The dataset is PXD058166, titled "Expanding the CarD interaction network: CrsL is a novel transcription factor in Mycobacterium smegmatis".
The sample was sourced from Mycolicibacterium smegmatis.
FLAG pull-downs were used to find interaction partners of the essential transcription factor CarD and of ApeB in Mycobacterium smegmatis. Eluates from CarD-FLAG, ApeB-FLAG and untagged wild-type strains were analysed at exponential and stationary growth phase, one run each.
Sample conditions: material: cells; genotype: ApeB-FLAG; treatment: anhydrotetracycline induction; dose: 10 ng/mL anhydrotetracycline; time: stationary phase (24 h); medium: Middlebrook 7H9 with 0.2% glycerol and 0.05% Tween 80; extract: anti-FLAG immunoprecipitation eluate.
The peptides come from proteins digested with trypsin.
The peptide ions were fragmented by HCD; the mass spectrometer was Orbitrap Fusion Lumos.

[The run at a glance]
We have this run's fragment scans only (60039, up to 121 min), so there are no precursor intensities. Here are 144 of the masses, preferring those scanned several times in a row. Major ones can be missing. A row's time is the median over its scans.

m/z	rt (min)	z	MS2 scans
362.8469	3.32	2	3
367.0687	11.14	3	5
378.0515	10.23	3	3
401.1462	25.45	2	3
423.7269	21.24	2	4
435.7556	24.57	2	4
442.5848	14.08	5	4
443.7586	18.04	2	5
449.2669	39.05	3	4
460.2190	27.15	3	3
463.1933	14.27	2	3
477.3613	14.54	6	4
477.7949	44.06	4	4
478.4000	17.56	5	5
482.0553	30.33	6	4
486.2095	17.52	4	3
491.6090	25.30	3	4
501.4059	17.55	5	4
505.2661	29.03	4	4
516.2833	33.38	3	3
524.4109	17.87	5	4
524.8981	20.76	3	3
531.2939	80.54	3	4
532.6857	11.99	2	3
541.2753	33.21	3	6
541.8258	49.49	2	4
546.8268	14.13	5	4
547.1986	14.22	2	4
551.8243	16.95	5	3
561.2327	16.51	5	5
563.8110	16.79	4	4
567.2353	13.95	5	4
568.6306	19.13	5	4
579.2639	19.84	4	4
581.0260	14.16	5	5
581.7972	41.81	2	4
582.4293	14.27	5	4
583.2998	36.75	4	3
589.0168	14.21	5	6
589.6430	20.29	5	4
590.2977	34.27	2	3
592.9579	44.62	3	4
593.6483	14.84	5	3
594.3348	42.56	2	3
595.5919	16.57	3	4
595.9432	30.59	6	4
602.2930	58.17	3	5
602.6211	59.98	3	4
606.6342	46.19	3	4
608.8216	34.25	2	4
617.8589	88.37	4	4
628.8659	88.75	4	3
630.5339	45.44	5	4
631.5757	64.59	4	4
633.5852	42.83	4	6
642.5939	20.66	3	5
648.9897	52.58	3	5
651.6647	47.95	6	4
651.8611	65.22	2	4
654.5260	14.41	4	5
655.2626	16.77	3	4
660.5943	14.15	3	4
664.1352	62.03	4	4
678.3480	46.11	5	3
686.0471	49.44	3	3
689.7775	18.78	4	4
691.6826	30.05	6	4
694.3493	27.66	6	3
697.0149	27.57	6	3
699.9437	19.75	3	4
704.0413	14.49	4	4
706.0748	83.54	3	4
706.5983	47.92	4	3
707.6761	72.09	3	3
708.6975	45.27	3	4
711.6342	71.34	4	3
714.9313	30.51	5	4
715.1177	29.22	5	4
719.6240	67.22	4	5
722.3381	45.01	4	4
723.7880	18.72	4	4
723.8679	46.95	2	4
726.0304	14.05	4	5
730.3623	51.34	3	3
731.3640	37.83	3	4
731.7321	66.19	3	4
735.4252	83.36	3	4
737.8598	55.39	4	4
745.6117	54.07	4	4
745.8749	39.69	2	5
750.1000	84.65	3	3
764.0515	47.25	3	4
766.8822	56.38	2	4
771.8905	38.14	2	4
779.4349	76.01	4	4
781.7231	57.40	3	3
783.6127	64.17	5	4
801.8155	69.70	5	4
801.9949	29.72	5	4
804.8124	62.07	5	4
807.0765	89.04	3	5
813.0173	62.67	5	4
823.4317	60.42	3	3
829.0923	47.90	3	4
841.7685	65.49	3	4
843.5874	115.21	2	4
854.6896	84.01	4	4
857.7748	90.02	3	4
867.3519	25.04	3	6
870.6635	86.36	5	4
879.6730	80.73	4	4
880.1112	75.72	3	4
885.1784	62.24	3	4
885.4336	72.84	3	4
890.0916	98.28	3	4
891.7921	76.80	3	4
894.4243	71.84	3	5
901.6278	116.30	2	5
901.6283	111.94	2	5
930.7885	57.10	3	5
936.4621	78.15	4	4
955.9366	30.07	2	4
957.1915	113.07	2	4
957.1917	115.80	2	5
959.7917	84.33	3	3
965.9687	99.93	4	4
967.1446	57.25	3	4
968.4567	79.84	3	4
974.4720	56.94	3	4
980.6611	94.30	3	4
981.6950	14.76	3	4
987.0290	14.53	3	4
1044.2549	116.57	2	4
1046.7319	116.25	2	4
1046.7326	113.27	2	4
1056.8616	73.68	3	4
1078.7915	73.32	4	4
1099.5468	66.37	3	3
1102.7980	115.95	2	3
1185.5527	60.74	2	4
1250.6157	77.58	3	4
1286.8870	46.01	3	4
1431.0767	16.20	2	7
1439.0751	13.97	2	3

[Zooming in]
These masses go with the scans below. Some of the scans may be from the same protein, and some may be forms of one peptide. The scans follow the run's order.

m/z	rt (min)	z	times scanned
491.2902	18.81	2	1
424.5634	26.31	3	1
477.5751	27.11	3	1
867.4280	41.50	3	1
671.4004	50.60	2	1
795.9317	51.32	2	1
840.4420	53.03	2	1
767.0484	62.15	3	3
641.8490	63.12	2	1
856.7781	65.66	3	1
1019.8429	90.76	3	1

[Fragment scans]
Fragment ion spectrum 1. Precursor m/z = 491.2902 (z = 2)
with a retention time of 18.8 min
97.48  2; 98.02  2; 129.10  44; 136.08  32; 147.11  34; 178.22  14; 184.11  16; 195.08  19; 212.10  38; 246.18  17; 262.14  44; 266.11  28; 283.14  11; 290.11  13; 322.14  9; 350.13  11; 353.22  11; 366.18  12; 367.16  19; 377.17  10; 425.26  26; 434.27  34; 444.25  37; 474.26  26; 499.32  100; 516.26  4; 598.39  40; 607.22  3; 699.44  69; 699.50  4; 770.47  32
Proposed peptide: NPATVGPVVK
How sure: high, 99%
Source protein: Long-chain-fatty-acid--CoA ligase FadD13 (fadD2, I7G3K8)
What each peak is:
97.48  2 = ?; 98.02  2 = ?; 129.10  44 = y1-H2O; 136.08  32 = ?; 147.11  34 = y1; 178.22  14 = ?; 184.11  16 = a2; 195.08  19 = b2-NH3; 212.10  38 = b2; 246.18  17 = y2; 262.14  44 = ?; 266.11  28 = b3-NH3; 283.14  11 = b3; 290.11  13 = ?; 322.14  9 = ?; 350.13  11 = ?; 353.22  11 = VGPV internal; 366.18  12 = b4-H2O; 367.16  19 = b4-NH3; 377.17  10 = ?; 425.26  26 = y9-H2O++; 434.27  34 = y9++; 444.25  37 = ?; 474.26  26 = ?; 499.32  100 = y5; 516.26  4 = ?; 598.39  40 = y6; 607.22  3 = ?; 699.44  69 = y7; 699.50  4 = ?; 770.47  32 = y8

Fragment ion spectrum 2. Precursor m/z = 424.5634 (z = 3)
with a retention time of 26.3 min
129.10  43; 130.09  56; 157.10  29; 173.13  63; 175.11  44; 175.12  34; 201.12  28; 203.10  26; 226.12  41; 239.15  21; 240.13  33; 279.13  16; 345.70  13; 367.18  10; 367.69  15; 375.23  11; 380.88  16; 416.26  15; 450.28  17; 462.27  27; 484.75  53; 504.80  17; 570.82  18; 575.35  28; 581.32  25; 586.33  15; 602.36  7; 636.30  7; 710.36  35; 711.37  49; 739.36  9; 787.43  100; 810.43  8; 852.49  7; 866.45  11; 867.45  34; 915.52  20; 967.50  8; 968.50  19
Proposed peptide: MPQKPDLSSLR
How sure: high, 99%
Source protein: Long-chain-fatty-acid--CoA ligase FadD13 (fadD2, I7G3K8)
What each peak is:
129.10  43 = ?; 130.09  56 = ?; 157.10  29 = ?; 173.13  63 = ?; 175.11  44 = ?; 175.12  34 = y1; 201.12  28 = ?; 203.10  26 = ?; 226.12  41 = ?; 239.15  21 = ?; 240.13  33 = ?; 279.13  16 = ?; 345.70  13 = ?; 367.18  10 = ?; 367.69  15 = ?; 375.23  11 = y3; 380.88  16 = y10+++; 416.26  15 = ?; 450.28  17 = ?; 462.27  27 = y4; 484.75  53 = ?; 504.80  17 = ?; 570.82  18 = y10++; 575.35  28 = y5; 581.32  25 = ?; 586.33  15 = ?; 602.36  7 = ?; 636.30  7 = ?; 710.36  35 = ?; 711.37  49 = ?; 739.36  9 = ?; 787.43  100 = y7; 810.43  8 = ?; 852.49  7 = ?; 866.45  11 = ?; 867.45  34 = ?; 915.52  20 = y8; 967.50  8 = ?; 968.50  19 = ?

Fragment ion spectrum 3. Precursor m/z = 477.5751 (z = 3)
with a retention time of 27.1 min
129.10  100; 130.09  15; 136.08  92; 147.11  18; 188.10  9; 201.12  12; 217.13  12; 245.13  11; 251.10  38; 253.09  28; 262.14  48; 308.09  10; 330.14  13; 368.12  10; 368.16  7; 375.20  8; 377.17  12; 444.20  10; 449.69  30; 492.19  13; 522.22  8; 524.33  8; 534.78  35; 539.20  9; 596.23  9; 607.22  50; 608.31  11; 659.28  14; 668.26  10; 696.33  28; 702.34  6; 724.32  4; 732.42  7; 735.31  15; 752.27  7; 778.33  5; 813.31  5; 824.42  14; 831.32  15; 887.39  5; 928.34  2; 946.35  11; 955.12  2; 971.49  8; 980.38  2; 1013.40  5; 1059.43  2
Proposed peptide: NTFPFKGYTGGGGK
How sure: high, 99%
Source protein: Long-chain-fatty-acid--CoA ligase FadD13 (fadD2, I7G3K8)
What each peak is:
129.10  100 = y1-H2O; 130.09  15 = y1-NH3; 136.08  92 = imm. Y; 147.11  18 = y1; 188.10  9 = y5++; 201.12  12 = ?; 217.13  12 = ?; 245.13  11 = ?; 251.10  38 = ?; 253.09  28 = ?; 262.14  48 = ?; 308.09  10 = ?; 330.14  13 = ?; 368.12  10 = ?; 368.16  7 = ?; 375.20  8 = y5; 377.17  12 = ?; 444.20  10 = ?; 449.69  30 = ?; 492.19  13 = ?; 522.22  8 = ?; 524.33  8 = ?; 534.78  35 = y11++; 539.20  9 = ?; 596.23  9 = ?; 607.22  50 = ?; 608.31  11 = y12++; 659.28  14 = ?; 668.26  10 = ?; 696.33  28 = y8; 702.34  6 = ?; 724.32  4 = ?; 732.42  7 = ?; 735.31  15 = ?; 752.27  7 = ?; 778.33  5 = ?; 813.31  5 = ?; 824.42  14 = y9; 831.32  15 = ?; 887.39  5 = ?; 928.34  2 = ?; 946.35  11 = ?; 955.12  2 = ?; 971.49  8 = y10; 980.38  2 = ?; 1013.40  5 = ?; 1059.43  2 = ?

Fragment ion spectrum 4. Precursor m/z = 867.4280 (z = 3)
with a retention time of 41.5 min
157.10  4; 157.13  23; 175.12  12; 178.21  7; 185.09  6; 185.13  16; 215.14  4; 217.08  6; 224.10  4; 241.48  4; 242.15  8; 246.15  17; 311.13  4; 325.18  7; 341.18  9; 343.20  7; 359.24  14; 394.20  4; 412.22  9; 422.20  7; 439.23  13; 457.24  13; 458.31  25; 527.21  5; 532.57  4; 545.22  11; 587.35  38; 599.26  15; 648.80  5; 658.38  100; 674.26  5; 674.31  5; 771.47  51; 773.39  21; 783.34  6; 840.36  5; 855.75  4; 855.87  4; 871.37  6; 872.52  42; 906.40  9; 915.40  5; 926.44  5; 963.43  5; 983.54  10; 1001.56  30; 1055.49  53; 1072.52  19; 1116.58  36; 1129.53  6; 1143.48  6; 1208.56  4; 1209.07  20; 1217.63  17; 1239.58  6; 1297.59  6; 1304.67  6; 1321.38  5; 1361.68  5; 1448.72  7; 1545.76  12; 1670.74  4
Proposed peptide: ALGTNPDKEEPSGSTDETLAEVIAR
How sure: high, 99%
Source protein: Long-chain-fatty-acid--CoA ligase FadD13 (fadD2, I7G3K8)
What each peak is:
157.10  4 = PS-CO internal; 157.13  23 = a2; 175.12  12 = y1; 178.21  7 = ?; 185.09  6 = PS internal; 185.13  16 = b2; 215.14  4 = TL internal; 217.08  6 = TD internal; 224.10  4 = ?; 241.48  4 = ?; 242.15  8 = b3; 246.15  17 = y2; 311.13  4 = ?; 325.18  7 = b4-H2O; 341.18  9 = PDK internal; 343.20  7 = b4; 359.24  14 = y3; 394.20  4 = ?; 412.22  9 = ?; 422.20  7 = ?; 439.23  13 = b5-H2O; 457.24  13 = b5; 458.31  25 = y4; 527.21  5 = ?; 532.57  4 = ?; 545.22  11 = PSGSTD internal; 587.35  38 = y5; 599.26  15 = PDKEE internal; 648.80  5 = b13++; 658.38  100 = y6; 674.26  5 = ?; 674.31  5 = ?; 771.47  51 = y7; 773.39  21 = y15++; 783.34  6 = ?; 840.36  5 = ?; 855.75  4 = ?; 855.87  4 = b17-H2O++; 871.37  6 = ?; 872.52  42 = y8; 906.40  9 = b18-H2O++; 915.40  5 = b18++; 926.44  5 = b9; 963.43  5 = b19-NH3++; 983.54  10 = y9-H2O; 1001.56  30 = y9; 1055.49  53 = b10; 1072.52  19 = y20++; 1116.58  36 = y10; 1129.53  6 = y21++; 1143.48  6 = ?; 1208.56  4 = y23++; 1209.07  20 = ?; 1217.63  17 = y11; 1239.58  6 = b12; 1297.59  6 = ?; 1304.67  6 = y12; 1321.38  5 = ?; 1361.68  5 = y13; 1448.72  7 = y14; 1545.76  12 = y15; 1670.74  4 = ?

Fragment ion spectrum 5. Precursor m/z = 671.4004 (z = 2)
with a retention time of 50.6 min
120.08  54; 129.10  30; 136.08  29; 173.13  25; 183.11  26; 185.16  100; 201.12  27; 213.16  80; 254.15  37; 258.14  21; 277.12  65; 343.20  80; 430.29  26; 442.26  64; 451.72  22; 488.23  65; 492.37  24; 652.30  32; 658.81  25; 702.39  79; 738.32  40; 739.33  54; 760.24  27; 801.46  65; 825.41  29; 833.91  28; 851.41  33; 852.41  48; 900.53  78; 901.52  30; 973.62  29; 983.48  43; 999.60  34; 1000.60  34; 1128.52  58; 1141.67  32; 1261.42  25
Proposed peptide: VTAAVVVPVMLSR
How sure: fairly high, 90%
Source protein: Long-chain-fatty-acid--CoA ligase FadD13 (fadD2, I7G3K8)
What each peak is:
120.08  54 = ?; 129.10  30 = ?; 136.08  29 = ?; 173.13  25 = a2; 183.11  26 = b2-H2O; 185.16  100 = ?; 201.12  27 = b2; 213.16  80 = ?; 254.15  37 = b3-H2O; 258.14  21 = ?; 277.12  65 = ?; 343.20  80 = b4; 430.29  26 = ?; 442.26  64 = b5; 451.72  22 = ?; 488.23  65 = ?; 492.37  24 = ?; 652.30  32 = ?; 658.81  25 = ?; 702.39  79 = y6; 738.32  40 = ?; 739.33  54 = ?; 760.24  27 = ?; 801.46  65 = y7; 825.41  29 = ?; 833.91  28 = ?; 851.41  33 = ?; 852.41  48 = ?; 900.53  78 = y8; 901.52  30 = ?; 973.62  29 = ?; 983.48  43 = ?; 999.60  34 = y9; 1000.60  34 = y9 iso1; 1128.52  58 = ?; 1141.67  32 = y11; 1261.42  25 = ?

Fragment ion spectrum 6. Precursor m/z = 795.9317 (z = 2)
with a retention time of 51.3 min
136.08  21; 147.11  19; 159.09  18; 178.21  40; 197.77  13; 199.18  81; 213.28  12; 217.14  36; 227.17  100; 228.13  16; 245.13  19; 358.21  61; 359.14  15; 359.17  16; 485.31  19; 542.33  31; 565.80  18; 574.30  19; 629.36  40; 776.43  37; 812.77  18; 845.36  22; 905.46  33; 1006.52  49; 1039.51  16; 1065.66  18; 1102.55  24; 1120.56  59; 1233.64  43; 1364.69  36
Proposed peptide: IIMLNTEFSGPQIK
How sure: high, 99%
Source protein: Long-chain-fatty-acid--CoA ligase FadD13 (fadD2, I7G3K8)
What each peak is:
136.08  21 = ?; 147.11  19 = y1; 159.09  18 = ?; 178.21  40 = ?; 197.77  13 = ?; 199.18  81 = a2; 213.28  12 = ?; 217.14  36 = IM-CO internal; 227.17  100 = b2; 228.13  16 = LN internal; 245.13  19 = IM internal; 358.21  61 = b3; 359.14  15 = ?; 359.17  16 = MLN internal; 485.31  19 = y4; 542.33  31 = y5; 565.80  18 = ?; 574.30  19 = ?; 629.36  40 = y6; 776.43  37 = y7; 812.77  18 = ?; 845.36  22 = ?; 905.46  33 = y8; 1006.52  49 = y9; 1039.51  16 = ?; 1065.66  18 = ?; 1102.55  24 = y10-H2O; 1120.56  59 = y10; 1233.64  43 = y11; 1364.69  36 = y12

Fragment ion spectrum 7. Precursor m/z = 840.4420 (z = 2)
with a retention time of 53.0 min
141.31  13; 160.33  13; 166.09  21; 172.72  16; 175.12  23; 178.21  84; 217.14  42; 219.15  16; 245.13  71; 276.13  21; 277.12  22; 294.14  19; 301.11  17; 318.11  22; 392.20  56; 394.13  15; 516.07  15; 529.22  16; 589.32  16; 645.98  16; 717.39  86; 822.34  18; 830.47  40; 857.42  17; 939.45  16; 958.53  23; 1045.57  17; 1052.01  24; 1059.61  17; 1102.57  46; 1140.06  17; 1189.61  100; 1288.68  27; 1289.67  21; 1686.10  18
Proposed peptide: IMFVSGSQLGAELATR
How sure: high, 99%
Source protein: Long-chain-fatty-acid--CoA ligase FadD13 (fadD2, I7G3K8)
What each peak is:
141.31  13 = ?; 160.33  13 = ?; 166.09  21 = ?; 172.72  16 = ?; 175.12  23 = y1; 178.21  84 = ?; 217.14  42 = a2; 219.15  16 = ?; 245.13  71 = b2; 276.13  21 = ?; 277.12  22 = ?; 294.14  19 = ?; 301.11  17 = ?; 318.11  22 = ?; 392.20  56 = b3; 394.13  15 = ?; 516.07  15 = ?; 529.22  16 = ?; 589.32  16 = y5; 645.98  16 = ?; 717.39  86 = y7; 822.34  18 = ?; 830.47  40 = y8; 857.42  17 = ?; 939.45  16 = ?; 958.53  23 = y9; 1045.57  17 = y10; 1052.01  24 = ?; 1059.61  17 = ?; 1102.57  46 = y11; 1140.06  17 = ?; 1189.61  100 = y12; 1288.68  27 = y13; 1289.67  21 = ?; 1686.10  18 = ?

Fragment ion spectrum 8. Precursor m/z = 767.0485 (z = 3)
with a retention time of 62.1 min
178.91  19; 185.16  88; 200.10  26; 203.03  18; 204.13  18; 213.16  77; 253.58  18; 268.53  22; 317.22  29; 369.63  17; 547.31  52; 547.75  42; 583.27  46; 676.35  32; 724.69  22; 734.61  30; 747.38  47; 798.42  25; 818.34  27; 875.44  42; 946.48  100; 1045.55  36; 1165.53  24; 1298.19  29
Proposed peptide: VIIYDDEYTAAVAQAETELGK
How sure: fairly high, 90%
Source protein: Long-chain-fatty-acid--CoA ligase FadD13 (fadD2, I7G3K8)
What each peak is:
178.91  19 = ?; 185.16  88 = a2; 200.10  26 = AQ internal; 203.03  18 = ?; 204.13  18 = y2; 213.16  77 = b2; 253.58  18 = ?; 268.53  22 = ?; 317.22  29 = y3; 369.63  17 = ?; 547.31  52 = y5; 547.75  42 = ?; 583.27  46 = ?; 676.35  32 = y6; 724.69  22 = ?; 734.61  30 = ?; 747.38  47 = y7; 798.42  25 = ?; 818.34  27 = ?; 875.44  42 = y8; 946.48  100 = y9; 1045.55  36 = y10; 1165.53  24 = b10-H2O; 1298.19  29 = ?

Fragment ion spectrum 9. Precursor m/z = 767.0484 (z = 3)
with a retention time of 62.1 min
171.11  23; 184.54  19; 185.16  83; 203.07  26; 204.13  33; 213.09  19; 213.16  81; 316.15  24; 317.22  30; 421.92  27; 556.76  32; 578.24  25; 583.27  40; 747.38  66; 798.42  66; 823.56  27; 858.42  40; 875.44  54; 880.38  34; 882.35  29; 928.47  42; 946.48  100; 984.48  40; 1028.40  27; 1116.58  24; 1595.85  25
The same precursor as scan 8 and at about the same time. Shared peaks include that scan's b2, y2, y3, y7, y8 and y9.
Proposed peptide: VIIYDDEYTAAVAQAETELGK
How sure: fairly high, 90%
Source protein: Long-chain-fatty-acid--CoA ligase FadD13 (fadD2, I7G3K8)
What each peak is:
171.11  23 = AV internal; 184.54  19 = ?; 185.16  83 = a2; 203.07  26 = ?; 204.13  33 = y2; 213.09  19 = ?; 213.16  81 = b2; 316.15  24 = ?; 317.22  30 = y3; 421.92  27 = ?; 556.76  32 = ?; 578.24  25 = ?; 583.27  40 = ?; 747.38  66 = y7; 798.42  66 = ?; 823.56  27 = ?; 858.42  40 = y8-NH3; 875.44  54 = y8; 880.38  34 = ?; 882.35  29 = ?; 928.47  42 = y9-H2O; 946.48  100 = y9; 984.48  40 = ?; 1028.40  27 = ?; 1116.58  24 = y11; 1595.85  25 = ?

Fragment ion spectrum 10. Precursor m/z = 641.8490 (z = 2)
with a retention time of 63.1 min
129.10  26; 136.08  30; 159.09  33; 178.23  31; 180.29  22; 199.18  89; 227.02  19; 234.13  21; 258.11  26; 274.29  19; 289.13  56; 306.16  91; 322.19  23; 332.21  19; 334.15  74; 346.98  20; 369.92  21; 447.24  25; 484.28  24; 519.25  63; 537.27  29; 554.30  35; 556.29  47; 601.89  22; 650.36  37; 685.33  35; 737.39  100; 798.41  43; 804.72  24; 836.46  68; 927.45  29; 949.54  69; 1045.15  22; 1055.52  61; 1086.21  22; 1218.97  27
Proposed peptide: WFLVSLYGAAR
How sure: high, 99%
Source protein: Long-chain-fatty-acid--CoA ligase FadD13 (fadD2, I7G3K8)
What each peak is:
129.10  26 = ?; 136.08  30 = imm. Y; 159.09  33 = imm. W; 178.23  31 = ?; 180.29  22 = ?; 199.18  89 = ?; 227.02  19 = ?; 234.13  21 = ?; 258.11  26 = ?; 274.29  19 = ?; 289.13  56 = ?; 306.16  91 = a2; 322.19  23 = ?; 332.21  19 = ?; 334.15  74 = b2; 346.98  20 = ?; 369.92  21 = ?; 447.24  25 = b3; 484.28  24 = ?; 519.25  63 = ?; 537.27  29 = y5; 554.30  35 = ?; 556.29  47 = ?; 601.89  22 = ?; 650.36  37 = y6; 685.33  35 = ?; 737.39  100 = y7; 798.41  43 = ?; 804.72  24 = ?; 836.46  68 = y8; 927.45  29 = ?; 949.54  69 = y9; 1045.15  22 = ?; 1055.52  61 = ?; 1086.21  22 = ?; 1218.97  27 = ?
Probably co-isolated: IIQELESFFR [z=2] - y2 322.19, b4 484.28, y4 556.29, y5 685.33, y6 798.41, y7 927.45, y8 1055.52

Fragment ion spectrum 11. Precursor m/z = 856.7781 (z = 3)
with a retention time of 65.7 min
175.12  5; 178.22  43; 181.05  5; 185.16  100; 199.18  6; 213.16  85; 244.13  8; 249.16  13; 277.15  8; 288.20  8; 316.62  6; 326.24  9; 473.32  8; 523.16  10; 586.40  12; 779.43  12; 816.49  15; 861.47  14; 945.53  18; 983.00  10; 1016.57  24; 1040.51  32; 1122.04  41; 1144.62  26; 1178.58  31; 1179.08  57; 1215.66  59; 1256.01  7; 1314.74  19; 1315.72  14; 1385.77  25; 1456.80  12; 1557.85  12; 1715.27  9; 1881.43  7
Relative to scan 8, this peptide measures about 269.19 Da heavier. The peaks in common include that scan's b2. Shifted by that mass: scan 8's y2 to 473.32 (y4 here), y3 to 586.40 (y5 here), y5 to 816.49 (y7 here), y6 to 945.53 (y8 here), y7 to 1016.57 (y9 here).
Proposed peptide: VIIYDDEYTAAVAQAETELGKLR
How sure: high, 99%
Source protein: Long-chain-fatty-acid--CoA ligase FadD13 (fadD2, I7G3K8)
What each peak is:
175.12  5 = y1; 178.22  43 = ?; 181.05  5 = ?; 185.16  100 = a2; 199.18  6 = ?; 213.16  85 = b2; 244.13  8 = TAA internal; 249.16  13 = IY-CO internal; 277.15  8 = IY internal; 288.20  8 = y2; 316.62  6 = ?; 326.24  9 = b3; 473.32  8 = y4; 523.16  10 = YDDE internal; 586.40  12 = y5; 779.43  12 = y15++; 816.49  15 = y7; 861.47  14 = ?; 945.53  18 = y8; 983.00  10 = y18++; 1016.57  24 = y9; 1040.51  32 = y19++; 1122.04  41 = y20++; 1144.62  26 = y10; 1178.58  31 = y21++; 1179.08  57 = y21++ iso1; 1215.66  59 = y11; 1256.01  7 = ?; 1314.74  19 = y12; 1315.72  14 = ?; 1385.77  25 = y13; 1456.80  12 = y14; 1557.85  12 = y15; 1715.27  9 = ?; 1881.43  7 = ?

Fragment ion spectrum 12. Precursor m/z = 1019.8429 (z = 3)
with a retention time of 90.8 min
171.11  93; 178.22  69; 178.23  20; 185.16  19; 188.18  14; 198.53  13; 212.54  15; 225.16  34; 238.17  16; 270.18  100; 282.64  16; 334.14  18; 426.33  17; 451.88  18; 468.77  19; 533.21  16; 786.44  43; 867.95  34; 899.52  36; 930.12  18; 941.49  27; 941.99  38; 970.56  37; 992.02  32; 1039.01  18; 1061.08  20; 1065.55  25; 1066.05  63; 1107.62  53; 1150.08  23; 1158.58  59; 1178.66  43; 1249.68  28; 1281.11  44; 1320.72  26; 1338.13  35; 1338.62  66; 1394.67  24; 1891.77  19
Proposed peptide: VAVIDDEGEFTFGELDAAAHALANELLAR
How sure: high, 99%
Source protein: Long-chain-fatty-acid--CoA ligase FadD13 (fadD2, I7G3K8)
What each peak is:
171.11  93 = b2; 178.22  69 = ?; 178.23  20 = ?; 185.16  19 = ?; 188.18  14 = ?; 198.53  13 = ?; 212.54  15 = ?; 225.16  34 = ?; 238.17  16 = ?; 270.18  100 = b3; 282.64  16 = ?; 334.14  18 = GEF internal; 426.33  17 = ?; 451.88  18 = ?; 468.77  19 = ?; 533.21  16 = ?; 786.44  43 = y7; 867.95  34 = y17++; 899.52  36 = y8; 930.12  18 = ?; 941.49  27 = y18++; 941.99  38 = y18++ iso1; 970.56  37 = y9; 992.02  32 = y19++; 1039.01  18 = ?; 1061.08  20 = ?; 1065.55  25 = y20++; 1066.05  63 = ?; 1107.62  53 = y10; 1150.08  23 = y22-NH3++; 1158.58  59 = y22++; 1178.66  43 = y11; 1249.68  28 = y12; 1281.11  44 = ?; 1320.72  26 = y13; 1338.13  35 = y25++; 1338.62  66 = y25++ iso1; 1394.67  24 = y26++; 1891.77  19 = ?

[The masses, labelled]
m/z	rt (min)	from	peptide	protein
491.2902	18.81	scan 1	NPATVGPVVK	fadD2
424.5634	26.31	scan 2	MPQKPDLSSLR	fadD2
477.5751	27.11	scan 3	NTFPFKGYTGGGGK	fadD2
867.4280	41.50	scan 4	ALGTNPDKEEPSGSTDETLAEVIAR	fadD2
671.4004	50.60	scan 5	VTAAVVVPVMLSR	fadD2
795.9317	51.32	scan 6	IIMLNTEFSGPQIK	fadD2
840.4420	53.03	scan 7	IMFVSGSQLGAELATR	fadD2
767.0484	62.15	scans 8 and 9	VIIYDDEYTAAVAQAETELGK	fadD2
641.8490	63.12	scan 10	WFLVSLYGAAR	fadD2
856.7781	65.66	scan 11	VIIYDDEYTAAVAQAETELGKLR	fadD2
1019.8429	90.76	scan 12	VAVIDDEGEFTFGELDAAAHALANELLAR	fadD2

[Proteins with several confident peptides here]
- Scans 1, 2, 3, 4, 5, 6, 7, 8, 9, 10, 11 and 12: 11 peptides of Long-chain-fatty-acid--CoA ligase FadD13 (fadD2, I7G3K8). These scans cover residues 74-102, 119-129, 134-147, 157-204, 304-316, 324-350, 382-391 and 417-430 of its 558 residues.